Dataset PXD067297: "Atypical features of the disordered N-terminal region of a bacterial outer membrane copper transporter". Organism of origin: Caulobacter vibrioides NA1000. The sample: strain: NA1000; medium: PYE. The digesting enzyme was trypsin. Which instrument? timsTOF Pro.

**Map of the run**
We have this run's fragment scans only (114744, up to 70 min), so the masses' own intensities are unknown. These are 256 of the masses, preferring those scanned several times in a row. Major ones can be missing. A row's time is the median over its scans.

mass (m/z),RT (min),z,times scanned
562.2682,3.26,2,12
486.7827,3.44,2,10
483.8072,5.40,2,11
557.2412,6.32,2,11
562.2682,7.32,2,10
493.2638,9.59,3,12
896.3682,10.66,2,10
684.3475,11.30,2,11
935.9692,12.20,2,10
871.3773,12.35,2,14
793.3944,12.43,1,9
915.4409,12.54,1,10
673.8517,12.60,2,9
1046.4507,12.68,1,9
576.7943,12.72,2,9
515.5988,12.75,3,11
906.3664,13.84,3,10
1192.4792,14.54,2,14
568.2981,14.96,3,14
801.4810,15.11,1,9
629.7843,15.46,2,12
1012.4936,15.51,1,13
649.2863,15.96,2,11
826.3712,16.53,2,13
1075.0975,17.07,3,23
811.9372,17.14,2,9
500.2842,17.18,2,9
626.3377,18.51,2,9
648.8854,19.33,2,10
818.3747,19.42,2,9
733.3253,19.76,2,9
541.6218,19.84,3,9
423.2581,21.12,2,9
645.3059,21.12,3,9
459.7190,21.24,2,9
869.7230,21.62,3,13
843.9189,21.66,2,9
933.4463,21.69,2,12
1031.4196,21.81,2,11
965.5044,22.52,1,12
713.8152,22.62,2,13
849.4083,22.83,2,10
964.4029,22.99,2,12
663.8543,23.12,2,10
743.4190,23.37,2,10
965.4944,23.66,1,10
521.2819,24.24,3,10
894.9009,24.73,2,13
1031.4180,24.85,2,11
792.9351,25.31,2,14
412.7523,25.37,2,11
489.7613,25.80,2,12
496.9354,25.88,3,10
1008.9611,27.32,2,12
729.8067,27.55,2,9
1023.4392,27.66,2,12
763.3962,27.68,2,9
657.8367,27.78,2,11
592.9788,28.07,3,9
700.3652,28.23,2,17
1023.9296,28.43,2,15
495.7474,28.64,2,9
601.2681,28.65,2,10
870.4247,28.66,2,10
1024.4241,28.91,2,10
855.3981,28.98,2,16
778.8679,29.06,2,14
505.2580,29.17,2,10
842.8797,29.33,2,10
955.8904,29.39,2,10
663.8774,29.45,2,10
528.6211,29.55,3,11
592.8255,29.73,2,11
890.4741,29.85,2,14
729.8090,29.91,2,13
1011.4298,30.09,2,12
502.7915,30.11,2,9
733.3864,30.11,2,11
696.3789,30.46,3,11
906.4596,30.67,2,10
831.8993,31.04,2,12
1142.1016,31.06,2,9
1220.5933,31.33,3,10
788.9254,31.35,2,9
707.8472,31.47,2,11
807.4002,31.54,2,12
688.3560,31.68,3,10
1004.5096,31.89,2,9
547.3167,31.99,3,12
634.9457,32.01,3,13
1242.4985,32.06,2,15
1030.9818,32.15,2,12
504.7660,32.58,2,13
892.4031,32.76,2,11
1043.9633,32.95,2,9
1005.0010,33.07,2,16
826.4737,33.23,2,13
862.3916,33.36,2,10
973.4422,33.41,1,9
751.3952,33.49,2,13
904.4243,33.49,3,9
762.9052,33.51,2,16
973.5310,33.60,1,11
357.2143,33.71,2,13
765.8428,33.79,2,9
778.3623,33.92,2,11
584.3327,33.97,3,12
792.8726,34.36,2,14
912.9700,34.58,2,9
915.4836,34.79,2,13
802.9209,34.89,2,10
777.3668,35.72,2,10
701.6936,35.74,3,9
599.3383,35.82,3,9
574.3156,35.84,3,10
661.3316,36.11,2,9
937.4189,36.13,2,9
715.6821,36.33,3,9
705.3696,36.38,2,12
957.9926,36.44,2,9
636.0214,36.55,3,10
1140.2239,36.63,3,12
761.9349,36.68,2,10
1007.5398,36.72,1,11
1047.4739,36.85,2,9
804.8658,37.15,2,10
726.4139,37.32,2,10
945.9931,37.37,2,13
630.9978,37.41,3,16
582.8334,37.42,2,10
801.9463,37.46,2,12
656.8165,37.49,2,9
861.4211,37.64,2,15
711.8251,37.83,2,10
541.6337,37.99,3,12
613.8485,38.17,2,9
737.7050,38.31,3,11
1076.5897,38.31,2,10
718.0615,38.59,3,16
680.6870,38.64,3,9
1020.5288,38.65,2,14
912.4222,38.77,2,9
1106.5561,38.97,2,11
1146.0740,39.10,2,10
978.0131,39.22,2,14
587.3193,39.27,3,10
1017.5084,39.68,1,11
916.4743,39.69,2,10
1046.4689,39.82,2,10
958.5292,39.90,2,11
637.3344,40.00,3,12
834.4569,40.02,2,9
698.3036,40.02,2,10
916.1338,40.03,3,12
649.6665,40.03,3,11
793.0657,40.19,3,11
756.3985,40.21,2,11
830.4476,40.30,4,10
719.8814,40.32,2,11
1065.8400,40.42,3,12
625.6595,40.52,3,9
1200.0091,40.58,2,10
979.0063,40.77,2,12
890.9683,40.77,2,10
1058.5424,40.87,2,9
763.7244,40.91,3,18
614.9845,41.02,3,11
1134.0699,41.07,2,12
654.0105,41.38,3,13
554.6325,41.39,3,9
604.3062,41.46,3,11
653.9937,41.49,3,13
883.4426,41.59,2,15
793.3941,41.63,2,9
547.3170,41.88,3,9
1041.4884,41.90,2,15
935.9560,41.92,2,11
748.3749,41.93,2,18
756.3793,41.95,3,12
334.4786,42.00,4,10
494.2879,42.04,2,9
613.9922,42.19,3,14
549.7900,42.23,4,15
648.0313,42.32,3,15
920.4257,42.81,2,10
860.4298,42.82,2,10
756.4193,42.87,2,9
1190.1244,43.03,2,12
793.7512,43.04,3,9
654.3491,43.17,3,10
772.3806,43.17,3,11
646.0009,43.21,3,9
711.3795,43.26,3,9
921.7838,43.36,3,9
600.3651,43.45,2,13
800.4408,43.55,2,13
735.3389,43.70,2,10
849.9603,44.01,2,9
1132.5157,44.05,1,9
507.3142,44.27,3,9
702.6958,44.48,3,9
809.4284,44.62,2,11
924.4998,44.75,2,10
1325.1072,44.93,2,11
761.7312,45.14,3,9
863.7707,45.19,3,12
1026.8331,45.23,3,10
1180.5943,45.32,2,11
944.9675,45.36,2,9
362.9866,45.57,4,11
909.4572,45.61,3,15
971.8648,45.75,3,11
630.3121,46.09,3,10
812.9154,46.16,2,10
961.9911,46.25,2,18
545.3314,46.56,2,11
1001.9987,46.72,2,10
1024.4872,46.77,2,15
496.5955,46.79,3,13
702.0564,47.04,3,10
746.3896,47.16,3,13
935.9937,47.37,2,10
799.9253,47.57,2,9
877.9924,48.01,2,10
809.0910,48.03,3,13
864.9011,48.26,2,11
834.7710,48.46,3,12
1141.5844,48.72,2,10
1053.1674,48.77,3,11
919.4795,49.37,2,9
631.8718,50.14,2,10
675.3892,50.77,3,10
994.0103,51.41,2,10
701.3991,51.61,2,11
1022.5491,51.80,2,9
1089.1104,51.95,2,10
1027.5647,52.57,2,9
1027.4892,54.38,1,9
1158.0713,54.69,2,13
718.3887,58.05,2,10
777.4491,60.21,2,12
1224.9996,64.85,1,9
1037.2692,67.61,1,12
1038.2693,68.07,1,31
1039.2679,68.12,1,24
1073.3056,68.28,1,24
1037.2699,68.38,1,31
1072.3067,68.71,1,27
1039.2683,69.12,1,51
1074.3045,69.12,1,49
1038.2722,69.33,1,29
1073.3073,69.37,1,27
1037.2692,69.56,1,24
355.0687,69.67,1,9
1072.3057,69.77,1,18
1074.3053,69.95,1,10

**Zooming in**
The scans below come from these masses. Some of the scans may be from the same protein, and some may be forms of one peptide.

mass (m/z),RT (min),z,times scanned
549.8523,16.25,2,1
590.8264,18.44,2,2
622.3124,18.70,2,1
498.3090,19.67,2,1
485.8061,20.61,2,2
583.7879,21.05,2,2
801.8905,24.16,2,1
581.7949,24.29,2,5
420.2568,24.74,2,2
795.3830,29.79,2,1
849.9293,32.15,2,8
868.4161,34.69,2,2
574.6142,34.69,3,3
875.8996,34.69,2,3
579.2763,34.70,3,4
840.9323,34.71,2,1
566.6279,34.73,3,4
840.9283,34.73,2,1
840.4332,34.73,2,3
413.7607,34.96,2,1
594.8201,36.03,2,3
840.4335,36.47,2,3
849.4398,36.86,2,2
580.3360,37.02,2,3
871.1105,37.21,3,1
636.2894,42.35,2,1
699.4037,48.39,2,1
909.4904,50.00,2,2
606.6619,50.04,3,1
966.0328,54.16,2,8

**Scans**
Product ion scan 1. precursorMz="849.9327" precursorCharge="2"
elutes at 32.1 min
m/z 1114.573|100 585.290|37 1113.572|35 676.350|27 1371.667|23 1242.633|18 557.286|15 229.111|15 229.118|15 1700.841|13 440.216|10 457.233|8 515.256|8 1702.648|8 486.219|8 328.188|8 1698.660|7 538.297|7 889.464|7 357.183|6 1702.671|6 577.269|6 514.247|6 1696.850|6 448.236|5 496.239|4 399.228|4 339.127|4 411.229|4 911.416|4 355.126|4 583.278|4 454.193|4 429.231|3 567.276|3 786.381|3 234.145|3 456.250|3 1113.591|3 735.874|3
Interpreted peaks: 229.118 is b2; 234.145 is y2; 328.188 is b3; 429.231 is a4; 448.236 is y4; 457.233 is b4; 496.239 is b5-H2O; 514.247 is b5; 538.297 is int PQNVV; 567.276 is b6-H2O; 585.290 is b6; 676.350 is y6; 735.874 is y14++; 889.464 is y8; 1114.573 is y10; 1242.633 is y12; 1371.667 is y13
First choice: DLVEGAPQNVVEN(deam)VSK [strong]
From: Large ribosomal subunit protein bL12 (rplL, B8GZW2)

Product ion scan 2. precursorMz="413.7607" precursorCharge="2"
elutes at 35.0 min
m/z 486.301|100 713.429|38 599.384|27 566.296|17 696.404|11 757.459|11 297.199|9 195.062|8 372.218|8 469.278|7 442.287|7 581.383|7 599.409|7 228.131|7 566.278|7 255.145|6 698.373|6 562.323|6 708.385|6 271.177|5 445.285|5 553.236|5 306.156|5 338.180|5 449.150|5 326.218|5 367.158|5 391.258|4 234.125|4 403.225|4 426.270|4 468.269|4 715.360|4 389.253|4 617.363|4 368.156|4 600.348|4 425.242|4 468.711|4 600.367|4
Interpreted peaks: 228.131 is b2; 271.177 is y2-NH3; 372.218 is y3-NH3; 389.253 is y3; 469.278 is y4-NH3; 486.301 is y4; 581.383 is y5-H2O; 599.384 is y5; 696.404 is y6-NH3; 713.429 is y6
First choice: LNIPTLR [very strong]
From: Beta-glucosidase (CCNA_01832, A0A0H3C8A9)

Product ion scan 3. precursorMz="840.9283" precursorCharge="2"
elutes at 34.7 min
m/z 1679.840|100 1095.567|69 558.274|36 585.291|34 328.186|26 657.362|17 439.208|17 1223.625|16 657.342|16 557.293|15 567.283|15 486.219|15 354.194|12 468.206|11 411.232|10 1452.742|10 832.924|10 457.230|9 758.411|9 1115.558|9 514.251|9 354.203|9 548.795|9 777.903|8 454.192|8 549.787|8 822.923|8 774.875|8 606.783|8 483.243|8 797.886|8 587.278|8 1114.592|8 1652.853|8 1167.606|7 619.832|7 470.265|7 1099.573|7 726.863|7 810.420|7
Interpreted peaks: 328.186 is b3; 457.230 is b4; 514.251 is b5; 548.795 is y10++; 557.293 is a6; 567.283 is b6-H2O; 585.291 is b6; 657.362 is y6-H2O; 726.863 is y14++; 1167.606 is y11; 1452.742 is y14
First choice: DLVEGAPQN(-nh3)VVENVSK [very weak] or DLVEGAPQNVVEN(-nh3)VSK [very weak] or DLVEGAPQ(-nh3)NVVENVSK [very weak]
The peaks do not settle the modification site.
From: Large ribosomal subunit protein bL12 (rplL, B8GZW2), if the peptide is right

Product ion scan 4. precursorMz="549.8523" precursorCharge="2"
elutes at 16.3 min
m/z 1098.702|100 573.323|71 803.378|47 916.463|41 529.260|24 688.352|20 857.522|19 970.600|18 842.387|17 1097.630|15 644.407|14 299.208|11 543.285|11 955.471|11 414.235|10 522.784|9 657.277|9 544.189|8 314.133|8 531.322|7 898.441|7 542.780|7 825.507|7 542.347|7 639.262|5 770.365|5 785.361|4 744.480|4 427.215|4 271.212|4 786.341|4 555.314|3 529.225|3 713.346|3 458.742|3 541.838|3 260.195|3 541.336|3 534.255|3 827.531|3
Interpreted peaks: 531.322 is y4; 541.336 is prec-NH3++; 541.838 is prec-NH3++ isotope; 644.407 is y5; 825.507 is b7; 857.522 is y7; 970.600 is y8; 1098.702 is prec
First choice: KINVIKEVR [strong]
From: Large ribosomal subunit protein bL12 (rplL, B8GZW2)

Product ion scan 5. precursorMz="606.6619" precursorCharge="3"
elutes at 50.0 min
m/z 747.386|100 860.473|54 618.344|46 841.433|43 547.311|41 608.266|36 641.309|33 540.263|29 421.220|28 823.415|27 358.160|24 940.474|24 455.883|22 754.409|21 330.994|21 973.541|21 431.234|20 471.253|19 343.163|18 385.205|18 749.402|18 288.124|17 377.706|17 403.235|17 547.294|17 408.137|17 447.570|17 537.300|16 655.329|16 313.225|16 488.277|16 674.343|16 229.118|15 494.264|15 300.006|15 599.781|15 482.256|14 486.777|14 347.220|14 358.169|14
Interpreted peaks: 229.118 is b2; 358.160 is b3; 385.205 is int LEAA; 540.263 is b5-H2O; 547.311 is y5; 618.344 is y6; 641.309 is b6-H2O; 747.386 is y7; 841.433 is b8-H2O; 860.473 is y8
First choice: VEELSTLSVLEAAELSK [strong]
From: Large ribosomal subunit protein bL12 (rplL, B8GZW2)

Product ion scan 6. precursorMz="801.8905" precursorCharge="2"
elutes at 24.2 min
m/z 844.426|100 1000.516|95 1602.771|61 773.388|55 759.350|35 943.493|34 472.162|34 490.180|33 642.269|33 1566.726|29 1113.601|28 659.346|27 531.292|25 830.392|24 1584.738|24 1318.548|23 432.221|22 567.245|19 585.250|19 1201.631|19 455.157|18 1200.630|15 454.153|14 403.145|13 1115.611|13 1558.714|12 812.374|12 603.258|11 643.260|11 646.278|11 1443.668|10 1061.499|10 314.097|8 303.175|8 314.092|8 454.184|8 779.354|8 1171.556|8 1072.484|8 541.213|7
Interpreted peaks: 303.175 is y2; 314.097 is b3-H2O; 403.145 is b4; 432.221 is y3; 472.162 is b5-H2O; 490.180 is b5; 531.292 is y4; 585.250 is b6-H2O; 603.258 is b6; 642.269 is b7-H2O; 659.346 is y5; 759.350 is b8; 773.388 is y6; 812.374 is b9-H2O; 830.392 is b9; 844.426 is y7; 943.493 is y8; 1000.516 is y9; 1072.484 is b11; 1113.601 is y10; 1171.556 is b12; 1200.630 is y11; 1201.631 is y11 isotope; 1602.771 is prec
First choice: ESDASLGVANQVEQR [very strong]
From: Beta-glucosidase (CCNA_01832, A0A0H3C8A9)

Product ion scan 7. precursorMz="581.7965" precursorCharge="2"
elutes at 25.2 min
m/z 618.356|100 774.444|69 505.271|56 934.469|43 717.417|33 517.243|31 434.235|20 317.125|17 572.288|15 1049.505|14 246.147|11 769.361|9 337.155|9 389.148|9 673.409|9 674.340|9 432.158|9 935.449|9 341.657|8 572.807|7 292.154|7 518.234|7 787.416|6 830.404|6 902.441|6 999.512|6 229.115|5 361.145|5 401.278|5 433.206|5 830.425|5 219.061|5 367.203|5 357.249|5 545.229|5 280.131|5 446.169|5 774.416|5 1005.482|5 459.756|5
Interpreted peaks: 229.115 is b2; 317.125 is int C(cam)GV; 389.148 is b3; 434.235 is y4; 446.169 is b4; 505.271 is y5; 517.243 is a5; 545.229 is b5; 618.356 is y6; 717.417 is y7; 774.444 is y8; 934.469 is y9; 1049.505 is y10
First choice: LDC(cam)GVLAGTTR [very strong]
From: Probable branched-chain-amino-acid aminotransferase (CCNA_03047, A0A0H3CDT0)

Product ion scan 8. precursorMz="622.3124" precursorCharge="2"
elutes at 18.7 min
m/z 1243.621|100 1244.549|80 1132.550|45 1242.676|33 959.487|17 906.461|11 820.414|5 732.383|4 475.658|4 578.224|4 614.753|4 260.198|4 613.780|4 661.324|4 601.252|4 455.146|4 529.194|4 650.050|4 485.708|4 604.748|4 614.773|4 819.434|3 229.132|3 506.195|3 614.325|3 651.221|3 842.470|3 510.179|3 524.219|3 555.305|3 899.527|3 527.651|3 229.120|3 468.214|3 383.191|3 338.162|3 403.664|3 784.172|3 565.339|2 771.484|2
Interpreted peaks: 338.162 is b3-H2O; 383.191 is b7-NH3++; 661.324 is y6; 959.487 is y9; 1243.621 is prec
First choice: HFALNAQETGR [weak]
From: Beta-glucosidase (CCNA_01832, A0A0H3C8A9), if the peptide is right

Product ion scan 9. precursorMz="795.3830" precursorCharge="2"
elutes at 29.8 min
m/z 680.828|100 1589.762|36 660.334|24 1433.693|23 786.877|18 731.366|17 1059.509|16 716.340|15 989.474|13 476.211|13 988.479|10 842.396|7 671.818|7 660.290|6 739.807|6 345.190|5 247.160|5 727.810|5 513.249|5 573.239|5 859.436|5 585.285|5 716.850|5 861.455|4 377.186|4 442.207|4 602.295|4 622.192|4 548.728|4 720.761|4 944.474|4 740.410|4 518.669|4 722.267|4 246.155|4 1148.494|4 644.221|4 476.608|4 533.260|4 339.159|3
Interpreted peaks: 246.155 is y2; 476.211 is y4; 513.249 is b6-H2O; 602.295 is b7; 660.334 is y6; 671.818 is y13-H2O++; 680.828 is y13++; 716.340 is y14++; 731.366 is y7; 786.877 is prec-NH3++; 842.396 is y8-NH3; 859.436 is y8; 988.479 is y9; 1059.509 is y10; 1589.762 is prec
First choice: ASAPGFAEQAAIDDAR [very strong]
From: Beta-glucosidase (CCNA_01832, A0A0H3C8A9)

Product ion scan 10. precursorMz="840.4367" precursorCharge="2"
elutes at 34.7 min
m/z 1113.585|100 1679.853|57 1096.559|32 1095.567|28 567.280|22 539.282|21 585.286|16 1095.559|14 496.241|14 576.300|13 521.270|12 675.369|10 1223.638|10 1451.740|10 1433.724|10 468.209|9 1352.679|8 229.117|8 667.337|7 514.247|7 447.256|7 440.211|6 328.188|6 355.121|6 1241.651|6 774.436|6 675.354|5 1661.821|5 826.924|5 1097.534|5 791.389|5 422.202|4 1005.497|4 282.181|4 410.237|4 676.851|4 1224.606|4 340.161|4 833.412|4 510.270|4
Compared with scan 1, the neutral mass is about 18.99 Da lighter. The peaks in common include that scan's b2 and b3. Moved by the same mass: that scan's y13 to 1352.679.
Interpreted peaks: 229.117 is b2; 328.188 is b3; 340.161 is int PQN; 447.256 is y4; 496.241 is b5; 539.282 is a6; 567.280 is b6; 576.300 is y5; 667.337 is int PQNVVE; 675.369 is y6; 676.851 is y13++; 774.436 is y7; 1005.497 is b10; 1095.567 is y10-H2O; 1096.559 is y10-NH3; 1113.585 is y10; 1223.638 is y12-H2O; 1224.606 is y12-NH3; 1241.651 is y12; 1352.679 is y13; 1433.724 is y14-H2O; 1451.740 is y14; 1679.853 is prec
First choice: DLVE(-h2o)GAPQNVVENVSK [strong]
From: Large ribosomal subunit protein bL12 (rplL, B8GZW2)

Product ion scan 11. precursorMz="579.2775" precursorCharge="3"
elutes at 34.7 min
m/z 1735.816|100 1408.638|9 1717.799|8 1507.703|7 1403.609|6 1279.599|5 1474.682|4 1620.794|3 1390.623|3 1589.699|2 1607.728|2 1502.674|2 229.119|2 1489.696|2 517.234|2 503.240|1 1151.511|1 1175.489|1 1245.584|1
Interpreted peaks: 229.119 is b2; 503.240 is y14+++; 1279.599 is y12; 1390.623 is y13-H2O; 1403.609 is b13; 1408.638 is y13; 1474.682 is a14; 1489.696 is y14-H2O; 1502.674 is b14; 1507.703 is y14; 1589.699 is b15; 1620.794 is y15; 1735.816 is prec
First choice: DLVEGAPQNVVENVSK with a calcium ion in place of two protons (+37.947 Da); the site is not settled [weak]
From: Large ribosomal subunit protein bL12 (rplL, B8GZW2), if the peptide is right

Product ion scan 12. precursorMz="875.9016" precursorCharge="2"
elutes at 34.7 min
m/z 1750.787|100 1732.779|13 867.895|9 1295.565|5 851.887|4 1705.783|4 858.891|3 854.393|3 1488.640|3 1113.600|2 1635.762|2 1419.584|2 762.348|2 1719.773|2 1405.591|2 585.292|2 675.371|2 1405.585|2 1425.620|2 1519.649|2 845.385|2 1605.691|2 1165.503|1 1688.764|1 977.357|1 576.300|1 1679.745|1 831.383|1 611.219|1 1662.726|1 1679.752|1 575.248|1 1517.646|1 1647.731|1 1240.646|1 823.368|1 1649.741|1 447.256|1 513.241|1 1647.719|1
Interpreted peaks: 447.256 is y4; 576.300 is y5; 675.371 is y6; 977.357 is b9; 1113.600 is y10; 1405.591 is y13-H2O; 1517.646 is b14; 1635.762 is y15; 1750.787 is prec
First choice: DLVEGAPQNVVENVSK, carrying an iron(III) ion in place of three protons (+52.911 Da) at an undetermined site [weak]
From: Large ribosomal subunit protein bL12 (rplL, B8GZW2), if the peptide is right

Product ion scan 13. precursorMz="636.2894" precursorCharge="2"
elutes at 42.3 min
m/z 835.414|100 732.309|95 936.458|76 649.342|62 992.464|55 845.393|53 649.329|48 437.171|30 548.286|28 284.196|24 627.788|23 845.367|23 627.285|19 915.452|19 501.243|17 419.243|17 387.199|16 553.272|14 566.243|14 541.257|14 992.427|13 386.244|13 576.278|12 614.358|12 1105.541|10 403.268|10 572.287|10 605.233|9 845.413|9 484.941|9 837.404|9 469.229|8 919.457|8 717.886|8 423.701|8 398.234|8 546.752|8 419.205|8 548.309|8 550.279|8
Interpreted peaks: 419.243 is y3; 437.171 is b4; 541.257 is y8-H2O++; 548.286 is y4; 605.233 is b5-H2O; 627.285 is prec-H2O++; 627.788 is prec-H2O++ isotope; 649.329 is y5; 835.414 is y6; 936.458 is y7
First choice: DGYTWTEIMR [very strong]
From: Ceramide reductase (cerR, A0A0H3C8X7)

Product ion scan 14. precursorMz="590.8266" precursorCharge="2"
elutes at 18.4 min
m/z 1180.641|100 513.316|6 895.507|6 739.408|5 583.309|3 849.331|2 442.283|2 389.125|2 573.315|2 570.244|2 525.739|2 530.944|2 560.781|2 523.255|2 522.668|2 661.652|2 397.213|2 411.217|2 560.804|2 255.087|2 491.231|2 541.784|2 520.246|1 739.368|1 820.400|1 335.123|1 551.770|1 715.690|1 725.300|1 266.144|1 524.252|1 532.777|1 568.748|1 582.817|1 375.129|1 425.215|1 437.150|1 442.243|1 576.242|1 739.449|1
Interpreted peaks: 425.215 is b4-NH3; 442.243 is b4; 442.283 is y4; 513.316 is y5; 739.368 is b7; 739.408 is y7; 895.507 is y8; 1180.641 is prec
First choice: GLDRPEAPAVR [strong]
From: Probable branched-chain-amino-acid aminotransferase (CCNA_03047, A0A0H3CDT0)

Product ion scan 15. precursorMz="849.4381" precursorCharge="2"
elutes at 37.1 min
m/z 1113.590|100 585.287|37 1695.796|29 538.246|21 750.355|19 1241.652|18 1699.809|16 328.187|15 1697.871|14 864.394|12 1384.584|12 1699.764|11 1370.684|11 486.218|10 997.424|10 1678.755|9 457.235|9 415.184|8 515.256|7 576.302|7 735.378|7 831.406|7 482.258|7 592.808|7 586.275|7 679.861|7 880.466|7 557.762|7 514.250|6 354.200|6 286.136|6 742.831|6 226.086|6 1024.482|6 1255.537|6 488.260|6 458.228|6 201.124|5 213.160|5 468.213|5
Against scan 1, the neutral mass is about 0.99 Da lighter. The peaks in common include scan 1's b3, b4, b5 and b6. Shifted by that mass, divided by the ion's charge: scan 1's y10 to 1113.590, y12 to 1241.652, y13 to 1370.684, y14++ to 735.378.
Interpreted peaks: 201.124 is a2; 213.160 is int LV; 328.187 is b3; 457.235 is b4; 514.250 is b5; 576.302 is y5; 585.287 is b6; 592.808 is y11++; 735.378 is y14++; 1113.590 is y10; 1241.652 is y12; 1370.684 is y13; 1697.871 is prec
First choice: DLVEGAPQNVVENVSK [strong]
From: Large ribosomal subunit protein bL12 (rplL, B8GZW2)

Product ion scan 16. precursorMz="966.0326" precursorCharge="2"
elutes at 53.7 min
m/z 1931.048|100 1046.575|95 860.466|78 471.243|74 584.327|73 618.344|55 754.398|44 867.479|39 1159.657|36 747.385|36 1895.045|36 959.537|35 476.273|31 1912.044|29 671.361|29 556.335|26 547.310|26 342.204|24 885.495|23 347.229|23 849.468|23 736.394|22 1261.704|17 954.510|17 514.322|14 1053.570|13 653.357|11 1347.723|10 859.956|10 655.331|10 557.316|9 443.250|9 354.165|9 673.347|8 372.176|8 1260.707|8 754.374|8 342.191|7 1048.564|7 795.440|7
Against scan 5, this peptide measures about 113.09 Da heavier. Shared peaks include that scan's y5, y6, y7 and y8. Shifted by that mass: that scan's b2 to 342.204 (b3 here), b3 to 471.243 (b4 here).
Interpreted peaks: 342.204 is b3; 347.229 is y3; 354.165 is int EEL-H2O; 372.176 is int EEL; 443.250 is a4; 471.243 is b4; 476.273 is y4; 547.310 is y5; 556.335 is a5; 584.327 is b5; 618.344 is y6; 653.357 is b6-H2O; 671.361 is b6; 747.385 is y7; 754.398 is b7-H2O; 795.440 is y15++; 859.956 is y16++; 860.466 is y8; 867.479 is b8-H2O; 885.495 is b8; 954.510 is b9-H2O; 959.537 is y9; 1046.575 is y10; 1053.570 is b10-H2O; 1159.657 is y11; 1260.707 is y12; 1347.723 is y13; 1931.048 is prec
First choice: LVEELSTLSVLEAAELSK [very strong]
From: Large ribosomal subunit protein bL12 (rplL, B8GZW2)

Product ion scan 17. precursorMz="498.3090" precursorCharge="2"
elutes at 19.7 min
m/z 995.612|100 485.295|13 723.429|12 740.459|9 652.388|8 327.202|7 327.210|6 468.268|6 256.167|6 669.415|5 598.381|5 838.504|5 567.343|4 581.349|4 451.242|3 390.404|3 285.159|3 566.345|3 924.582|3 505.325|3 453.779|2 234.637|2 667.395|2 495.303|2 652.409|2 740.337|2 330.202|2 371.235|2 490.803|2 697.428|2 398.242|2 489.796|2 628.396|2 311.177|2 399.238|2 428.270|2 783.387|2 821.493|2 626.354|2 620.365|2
Interpreted peaks: 256.167 is b3; 327.202 is b4; 398.242 is b5; 468.268 is y4-NH3; 485.295 is y4; 489.796 is prec-NH3++; 581.349 is y5-NH3; 598.381 is y5; 652.388 is y6-NH3; 669.415 is y6; 723.429 is y7-NH3; 740.459 is y7; 821.493 is b9; 924.582 is y9; 995.612 is prec
First choice: AAIAALPGRR [very strong]
From: Pyrimidine 5'-nucleotidase family protein (CCNA_00284, A0A0H3C5K2)

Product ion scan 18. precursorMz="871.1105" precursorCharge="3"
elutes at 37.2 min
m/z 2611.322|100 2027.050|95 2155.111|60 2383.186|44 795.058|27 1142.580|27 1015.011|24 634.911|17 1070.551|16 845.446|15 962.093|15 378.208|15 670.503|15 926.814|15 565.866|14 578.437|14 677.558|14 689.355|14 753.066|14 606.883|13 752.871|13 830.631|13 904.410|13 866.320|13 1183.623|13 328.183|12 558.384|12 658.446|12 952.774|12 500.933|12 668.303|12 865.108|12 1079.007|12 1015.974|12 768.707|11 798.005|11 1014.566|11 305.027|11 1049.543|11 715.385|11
Against scan 15, the neutral mass is about 913.45 Da heavier. Shared peaks include that scan's b3. Moved by the same mass, divided by the ion's charge: scan 15's y10 to 2027.050 (y18 here), y11++ to 1049.543 (y19++ here), y12 to 2155.111 (y20 here).
Interpreted peaks: 328.183 is b3; 865.108 is prec-H2O+++; 1049.543 is y19++; 1142.580 is y21++; 2027.050 is y18; 2155.111 is y20; 2383.186 is y22; 2611.322 is prec
First choice: DLVEGAPQNVVENVSKQQAEEISK [weak]
From: Large ribosomal subunit protein bL12 (rplL, B8GZW2), if the peptide is right

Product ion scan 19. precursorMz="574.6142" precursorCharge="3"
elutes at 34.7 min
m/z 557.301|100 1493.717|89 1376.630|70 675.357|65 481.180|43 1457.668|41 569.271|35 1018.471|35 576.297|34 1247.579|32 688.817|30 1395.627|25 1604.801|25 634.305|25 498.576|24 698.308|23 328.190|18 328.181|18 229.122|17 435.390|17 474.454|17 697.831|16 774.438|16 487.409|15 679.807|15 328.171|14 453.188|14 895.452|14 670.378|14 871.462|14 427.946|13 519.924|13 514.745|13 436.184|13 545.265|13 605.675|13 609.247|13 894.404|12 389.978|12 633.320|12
Interpreted peaks: 229.122 is b2; 328.190 is b3; 481.180 is b4; 498.576 is y14+++; 557.301 is y10++; 576.297 is y5; 609.247 is b6; 675.357 is y6; 688.817 is y13-H2O++; 697.831 is y13++; 774.438 is y7; 871.462 is y8-NH3; 1376.630 is y13-H2O; 1493.717 is y14
First choice: DLVEGAPQNVVENVSK with an aluminium ion in place of three protons (+23.958 Da) (unlocalised) [weak]
From: Large ribosomal subunit protein bL12 (rplL, B8GZW2), if the peptide is right

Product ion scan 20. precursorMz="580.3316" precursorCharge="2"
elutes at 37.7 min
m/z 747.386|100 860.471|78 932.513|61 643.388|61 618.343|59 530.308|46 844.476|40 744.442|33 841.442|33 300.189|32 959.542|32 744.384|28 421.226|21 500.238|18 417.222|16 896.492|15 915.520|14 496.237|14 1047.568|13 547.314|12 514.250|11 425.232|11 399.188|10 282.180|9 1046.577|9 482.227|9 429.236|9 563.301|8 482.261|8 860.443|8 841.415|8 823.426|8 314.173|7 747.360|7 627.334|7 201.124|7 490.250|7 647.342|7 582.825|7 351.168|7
Against scan 5, this peptide measures about 658.32 Da lighter. Shared peaks include scan 5's y5, y6, y7 and y8.
Interpreted peaks: 201.124 is b2; 282.180 is b3-H2O; 300.189 is b3; 314.173 is int LEA; 429.236 is int SVLE; 547.314 is y5; 618.343 is y6; 747.386 is y7; 860.471 is y8; 959.542 is y9; 1046.577 is y10
First choice: LSVLEAAELSK [very strong]
From: Large ribosomal subunit protein bL12 (rplL, B8GZW2)

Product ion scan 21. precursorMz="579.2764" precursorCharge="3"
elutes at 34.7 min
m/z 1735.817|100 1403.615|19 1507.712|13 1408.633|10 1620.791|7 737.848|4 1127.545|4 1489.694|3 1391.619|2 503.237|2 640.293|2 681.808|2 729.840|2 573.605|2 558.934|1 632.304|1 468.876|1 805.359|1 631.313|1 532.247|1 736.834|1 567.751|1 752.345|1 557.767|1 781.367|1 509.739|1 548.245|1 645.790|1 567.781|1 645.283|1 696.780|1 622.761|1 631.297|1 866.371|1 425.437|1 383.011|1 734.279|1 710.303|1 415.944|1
Interpreted peaks: none made
First choice: none found

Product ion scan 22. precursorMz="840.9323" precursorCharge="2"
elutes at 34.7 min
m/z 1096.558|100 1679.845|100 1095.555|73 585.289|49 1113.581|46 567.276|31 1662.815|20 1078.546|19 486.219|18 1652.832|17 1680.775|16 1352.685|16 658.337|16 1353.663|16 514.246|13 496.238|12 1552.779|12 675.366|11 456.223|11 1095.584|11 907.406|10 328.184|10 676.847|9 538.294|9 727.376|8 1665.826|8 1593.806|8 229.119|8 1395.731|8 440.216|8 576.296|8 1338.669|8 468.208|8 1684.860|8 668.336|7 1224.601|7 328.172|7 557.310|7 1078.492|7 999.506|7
Interpreted peaks: 229.119 is b2; 328.184 is b3; 496.238 is b5-H2O; 514.246 is b5; 567.276 is b6-H2O; 576.296 is y5; 585.289 is b6; 658.337 is y6-NH3; 668.336 is y13-H2O++; 675.366 is y6; 907.406 is b9; 999.506 is y9; 1078.546 is y10-H2O; 1096.558 is y10; 1224.601 is y12; 1353.663 is y13
First choice: DLVEGAPQN(-nh3)VVENVSK [very weak] or DLVEGAPQ(-nh3)NVVENVSK [very weak]
The peaks do not settle the modification site.
From: Large ribosomal subunit protein bL12 (rplL, B8GZW2), if the peptide is right

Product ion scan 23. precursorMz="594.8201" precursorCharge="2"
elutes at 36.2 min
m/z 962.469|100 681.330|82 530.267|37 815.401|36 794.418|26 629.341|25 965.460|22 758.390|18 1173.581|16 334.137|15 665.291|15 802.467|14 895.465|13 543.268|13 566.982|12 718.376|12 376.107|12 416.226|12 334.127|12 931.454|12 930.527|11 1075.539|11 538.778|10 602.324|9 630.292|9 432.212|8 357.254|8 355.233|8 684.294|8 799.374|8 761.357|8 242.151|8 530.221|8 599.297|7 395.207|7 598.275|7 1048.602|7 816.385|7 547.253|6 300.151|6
Interpreted peaks: 416.226 is y4; 530.267 is y5; 629.341 is y6; 758.390 is y7; 815.401 is y8; 962.469 is y9; 1075.539 is y10
First choice: LLFGEVNPSGR [very strong]
From: Beta-glucosidase (CCNA_01832, A0A0H3C8A9)
Likely interfering peptide: AVAIDMESATISAQGYR [z=3] - 242.151 is b3; 355.233 is b4; 395.207 is y3; 681.330 is y6; 794.418 is y7; 895.465 is y8

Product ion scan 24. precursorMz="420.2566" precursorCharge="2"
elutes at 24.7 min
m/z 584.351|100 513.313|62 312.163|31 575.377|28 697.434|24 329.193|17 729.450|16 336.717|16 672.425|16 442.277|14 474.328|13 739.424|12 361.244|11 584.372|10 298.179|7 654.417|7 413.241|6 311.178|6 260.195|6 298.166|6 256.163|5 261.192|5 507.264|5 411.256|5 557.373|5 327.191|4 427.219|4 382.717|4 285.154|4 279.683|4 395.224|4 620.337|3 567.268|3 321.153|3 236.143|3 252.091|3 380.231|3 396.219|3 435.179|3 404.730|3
Compared with scan 17, the neutral mass is about 156.10 Da lighter. Recurring here: that scan's b3. Moved by the same mass: that scan's y4 to 329.193 (y3 here), y5 to 442.277 (y4 here), y6 to 513.313 (y5 here), y7 to 584.351 (y6 here).
Interpreted peaks: 256.163 is b3; 312.163 is y3-NH3; 329.193 is y3; 380.231 is b5-H2O; 411.256 is prec-H2O++; 442.277 is y4; 513.313 is y5; 584.351 is y6; 697.434 is y7
First choice: AAIAALPGR [very strong]
From: Pyrimidine 5'-nucleotidase family protein (CCNA_00284, A0A0H3C5K2)

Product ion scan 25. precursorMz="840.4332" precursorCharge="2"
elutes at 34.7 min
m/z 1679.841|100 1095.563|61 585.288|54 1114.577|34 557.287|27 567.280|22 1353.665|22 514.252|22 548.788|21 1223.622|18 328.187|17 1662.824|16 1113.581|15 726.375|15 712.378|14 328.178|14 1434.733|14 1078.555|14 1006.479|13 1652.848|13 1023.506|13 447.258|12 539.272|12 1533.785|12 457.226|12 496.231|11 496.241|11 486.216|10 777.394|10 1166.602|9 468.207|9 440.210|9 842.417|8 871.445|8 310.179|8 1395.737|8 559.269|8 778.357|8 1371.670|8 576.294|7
Interpreted peaks: none made
First choice: no confident match

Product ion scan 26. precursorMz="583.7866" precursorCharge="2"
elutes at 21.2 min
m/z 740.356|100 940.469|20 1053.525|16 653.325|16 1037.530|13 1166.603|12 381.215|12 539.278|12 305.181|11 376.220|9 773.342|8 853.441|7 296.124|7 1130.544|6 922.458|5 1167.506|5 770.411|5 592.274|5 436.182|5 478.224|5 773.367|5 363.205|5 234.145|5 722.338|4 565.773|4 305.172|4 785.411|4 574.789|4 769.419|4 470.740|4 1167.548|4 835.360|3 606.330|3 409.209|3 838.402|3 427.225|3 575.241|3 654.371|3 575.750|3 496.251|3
Interpreted peaks: 234.145 is y2; 296.124 is b3-H2O; 305.181 is y3; 376.220 is y4; 409.209 is b4-H2O; 436.182 is int SNYA; 470.740 is y9++; 539.278 is y5; 653.325 is y6; 740.356 is y7; 773.342 is b7-H2O; 853.441 is y8; 922.458 is y9-H2O; 940.469 is y9; 1037.530 is y10
First choice: EPSLSNYAASK [very strong]
From: Ceramide reductase (cerR, A0A0H3C8X7)

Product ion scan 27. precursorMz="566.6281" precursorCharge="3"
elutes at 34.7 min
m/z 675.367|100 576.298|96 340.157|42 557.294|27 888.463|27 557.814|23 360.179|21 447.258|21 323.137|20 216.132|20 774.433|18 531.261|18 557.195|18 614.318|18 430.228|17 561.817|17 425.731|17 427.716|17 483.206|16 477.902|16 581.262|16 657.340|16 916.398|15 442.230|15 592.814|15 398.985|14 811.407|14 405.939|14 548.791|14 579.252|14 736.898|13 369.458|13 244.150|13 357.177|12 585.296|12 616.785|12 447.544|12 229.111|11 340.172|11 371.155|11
Same neutral mass as scan 15, at another charge, but 2 min earlier. The peaks in common include that scan's b6, y5 and y11++.
Interpreted peaks: 216.132 is y2-H2O; 357.177 is int VEGA; 430.228 is y4-NH3; 442.230 is int NVVE; 447.258 is y4; 548.791 is y10-NH3++; 557.294 is y10++; 576.298 is y5; 585.296 is b6; 592.814 is y11++; 675.367 is y6; 774.433 is y7; 888.463 is y8
First choice: DLVEGAPQNVVENVSK [strong]
From: Large ribosomal subunit protein bL12 (rplL, B8GZW2)

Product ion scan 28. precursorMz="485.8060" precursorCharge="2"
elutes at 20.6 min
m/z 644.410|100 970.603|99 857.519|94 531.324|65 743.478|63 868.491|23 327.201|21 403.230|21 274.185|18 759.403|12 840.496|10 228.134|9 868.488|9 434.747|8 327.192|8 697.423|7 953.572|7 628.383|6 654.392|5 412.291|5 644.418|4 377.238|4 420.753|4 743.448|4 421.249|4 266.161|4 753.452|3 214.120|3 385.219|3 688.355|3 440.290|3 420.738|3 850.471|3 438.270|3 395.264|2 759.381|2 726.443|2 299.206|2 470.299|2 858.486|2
Compared with scan 4, this peptide measures about 128.09 Da lighter. The peaks in common include scan 4's y4, y5 and y7. Moved by the same mass: that scan's b7 to 697.423 (b6 here).
Interpreted peaks: 214.120 is int NV; 228.134 is b2; 274.185 is y2; 299.206 is a3; 327.201 is b3; 385.219 is y3-H2O; 403.230 is y3; 412.291 is a4; 420.753 is y7-NH3++; 440.290 is b4; 470.299 is int VIKE; 531.324 is y4; 644.410 is y5; 697.423 is b6; 726.443 is y6-NH3; 743.478 is y6; 840.496 is y7-NH3; 857.519 is y7; 970.603 is prec
First choice: INVIKEVR [very strong]
From: Large ribosomal subunit protein bL12 (rplL, B8GZW2)

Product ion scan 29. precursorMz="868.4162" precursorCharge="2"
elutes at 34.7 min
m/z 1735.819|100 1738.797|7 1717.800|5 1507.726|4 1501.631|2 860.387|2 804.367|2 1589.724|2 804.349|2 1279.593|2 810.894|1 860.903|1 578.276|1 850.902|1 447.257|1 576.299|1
Interpreted peaks: 447.257 is y4; 576.299 is y5; 1507.726 is y14; 1589.724 is b15; 1735.819 is prec
First choice: DLVEGAPQNVVENVSK with a potassium ion in place of a proton (+37.956 Da) (unlocalised) [weak]
From: Large ribosomal subunit protein bL12 (rplL, B8GZW2), if the peptide is right

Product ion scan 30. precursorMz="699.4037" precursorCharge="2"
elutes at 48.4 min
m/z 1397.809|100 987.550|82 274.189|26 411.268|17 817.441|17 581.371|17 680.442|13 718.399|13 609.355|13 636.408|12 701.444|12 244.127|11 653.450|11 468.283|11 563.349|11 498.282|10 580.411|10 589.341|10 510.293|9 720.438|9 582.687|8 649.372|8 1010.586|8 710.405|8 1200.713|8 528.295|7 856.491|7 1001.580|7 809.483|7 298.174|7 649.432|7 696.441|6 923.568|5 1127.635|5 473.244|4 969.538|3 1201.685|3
Interpreted peaks: 274.189 is y2; 298.174 is b3; 411.268 is b4; 468.283 is b5; 563.349 is b6-H2O; 581.371 is b6; 589.341 is y5; 680.442 is b7; 809.483 is b8; 817.441 is y7; 969.538 is y9-H2O; 987.550 is y9; 1397.809 is prec
First choice: TPVLGLVELSDVR [very strong]
From: Ceramide reductase (cerR, A0A0H3C8X7)

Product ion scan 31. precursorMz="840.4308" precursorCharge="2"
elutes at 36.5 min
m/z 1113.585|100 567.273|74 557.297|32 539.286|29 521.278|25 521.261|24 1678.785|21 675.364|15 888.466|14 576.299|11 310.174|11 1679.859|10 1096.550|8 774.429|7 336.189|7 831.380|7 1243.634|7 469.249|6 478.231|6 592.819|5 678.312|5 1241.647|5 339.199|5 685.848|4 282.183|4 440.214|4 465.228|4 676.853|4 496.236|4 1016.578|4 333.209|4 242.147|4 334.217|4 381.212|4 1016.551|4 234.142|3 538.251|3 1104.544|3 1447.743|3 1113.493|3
The same precursor as scan 10, but 2 min later. A modification may sit on another residue here, which would move the fragments between the two sites. Shared peaks include scan 10's b5, b6, y5, y6, y7, y10 and y12.
Interpreted peaks: 234.142 is y2; 282.183 is a3; 310.174 is b3; 333.209 is y3; 478.231 is b5-H2O; 496.236 is b5; 557.297 is y10++; 567.273 is b6; 576.299 is y5; 592.819 is y11++; 675.364 is y6; 676.853 is y13-H2O++; 685.848 is y13++; 774.429 is y7; 888.466 is y8; 1016.551 is y9; 1096.550 is y10-NH3; 1113.585 is y10; 1241.647 is y12; 1679.859 is prec
First choice: D(-h2o)LVEGAPQNVVENVSK [strong]
From: Large ribosomal subunit protein bL12 (rplL, B8GZW2)

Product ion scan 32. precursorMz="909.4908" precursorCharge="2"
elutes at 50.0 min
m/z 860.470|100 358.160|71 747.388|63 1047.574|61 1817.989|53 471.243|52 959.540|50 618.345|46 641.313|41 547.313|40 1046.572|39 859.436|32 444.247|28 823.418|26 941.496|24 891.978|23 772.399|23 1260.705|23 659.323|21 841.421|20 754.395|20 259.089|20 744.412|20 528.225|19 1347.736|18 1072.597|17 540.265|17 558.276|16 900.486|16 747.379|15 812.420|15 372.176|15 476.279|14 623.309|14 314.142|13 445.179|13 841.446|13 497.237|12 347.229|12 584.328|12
Same neutral mass as scan 5, in a different charge state and at about the same time. Recurring here: scan 5's b3, y5, y6, y7 and y8.
Interpreted peaks: 347.229 is y3; 358.160 is b3; 372.176 is int EEL; 471.243 is b4; 540.265 is b5-H2O; 547.313 is y5; 558.276 is b5; 618.345 is y6; 641.313 is b6-H2O; 659.323 is b6; 747.388 is y7; 754.395 is b7-H2O; 859.436 is b8; 860.470 is y8; 900.486 is prec-H2O++; 959.540 is y9; 1046.572 is y10; 1260.705 is y12; 1347.736 is y13
First choice: VEELSTLSVLEAAELSK [very strong]
From: Large ribosomal subunit protein bL12 (rplL, B8GZW2)

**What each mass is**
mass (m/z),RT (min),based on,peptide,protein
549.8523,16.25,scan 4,KINVIKEVR,rplL
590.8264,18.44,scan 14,GLDRPEAPAVR,Probable branched-chain-amino-acid aminotransferase (A0A0H3CDT0)
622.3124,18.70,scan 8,HFALNAQETGR (uncertain),"Beta-glucosidase (A0A0H3C8A9), if the peptide is right"
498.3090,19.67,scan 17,AAIAALPGRR,Pyrimidine 5'-nucleotidase family protein (A0A0H3C5K2)
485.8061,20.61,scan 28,INVIKEVR,rplL
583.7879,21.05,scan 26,EPSLSNYAASK,cerR
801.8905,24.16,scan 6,ESDASLGVANQVEQR,Beta-glucosidase (A0A0H3C8A9)
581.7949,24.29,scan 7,LDC(cam)GVLAGTTR,Probable branched-chain-amino-acid aminotransferase (A0A0H3CDT0)
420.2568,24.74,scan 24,AAIAALPGR,Pyrimidine 5'-nucleotidase family protein (A0A0H3C5K2)
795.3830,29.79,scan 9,ASAPGFAEQAAIDDAR,Beta-glucosidase (A0A0H3C8A9)
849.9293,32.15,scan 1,DLVEGAPQNVVEN(deam)VSK,rplL
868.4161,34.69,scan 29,DLVEGAPQNVVENVSK with a potassium ion in place of a proton (+37.956 Da) (unlocalised) (only a guess),"rplL, if the peptide is right"
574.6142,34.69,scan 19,DLVEGAPQNVVENVSK + an aluminium ion in place of three protons (+23.958 Da) (site open) (only a guess),"rplL, if the peptide is right"
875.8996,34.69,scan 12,"DLVEGAPQNVVENVSK plus an iron(III) ion in place of three protons (+52.911 Da), site not determined (only a guess)","rplL, if the peptide is right"
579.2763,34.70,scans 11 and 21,"DLVEGAPQNVVENVSK and a calcium ion in place of two protons (+37.947 Da), position not fixed by the fragments (only a guess)","rplL, if the peptide is right"
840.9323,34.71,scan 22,DLVEGAPQN(-nh3)VVENVSK (only a guess),"rplL, if the peptide is right"
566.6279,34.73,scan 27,DLVEGAPQNVVENVSK,rplL
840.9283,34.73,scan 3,DLVEGAPQN(-nh3)VVENVSK (only a guess),"rplL, if the peptide is right"
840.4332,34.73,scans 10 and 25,DLVE(-h2o)GAPQNVVENVSK,rplL
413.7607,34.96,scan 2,LNIPTLR,Beta-glucosidase (A0A0H3C8A9)
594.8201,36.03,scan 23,LLFGEVNPSGR,Beta-glucosidase (A0A0H3C8A9)
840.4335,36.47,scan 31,D(-h2o)LVEGAPQNVVENVSK,rplL
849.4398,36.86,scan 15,DLVEGAPQNVVENVSK,rplL
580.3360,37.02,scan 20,LSVLEAAELSK,rplL
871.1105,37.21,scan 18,DLVEGAPQNVVENVSKQQAEEISK (uncertain),"rplL, if the peptide is right"
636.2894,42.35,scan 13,DGYTWTEIMR,cerR
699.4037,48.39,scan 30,TPVLGLVELSDVR,cerR
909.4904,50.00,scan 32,VEELSTLSVLEAAELSK,rplL
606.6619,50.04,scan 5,VEELSTLSVLEAAELSK,rplL
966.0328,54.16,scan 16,LVEELSTLSVLEAAELSK,rplL

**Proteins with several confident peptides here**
- Scans 1, 4, 5, 10, 15, 16, 20, 27, 28, 31 and 32: 6 peptides of Large ribosomal subunit protein bL12 (rplL, B8GZW2). These scans cover residues 7-24, 71-79 and 92-107 of its 127 residues. Scans 3, 11, 12, 18, 19, 22 and 29 may belong here too.
- Scans 2, 6, 9 and 23: 4 peptides of Beta-glucosidase (CCNA_01832, A0A0H3C8A9). These scans cover residues 101-122, 561-571 and 586-601 of its 762 residues. Scan 8 may belong here too.
- Scans 7 and 14: 2 peptides of Probable branched-chain-amino-acid aminotransferase (CCNA_03047, A0A0H3CDT0). These scans cover residues 85-95 and 181-191 of its 251 residues.
- Scans 13, 26 and 30: 3 peptides of Ceramide reductase (cerR, A0A0H3C8X7). These scans cover residues 121-131, 201-213 and 215-224 of its 317 residues.
- Scans 17 and 24: 2 peptides of Pyrimidine 5'-nucleotidase family protein (CCNA_00284, A0A0H3C5K2). These scans cover residues 98-107 of its 221 residues.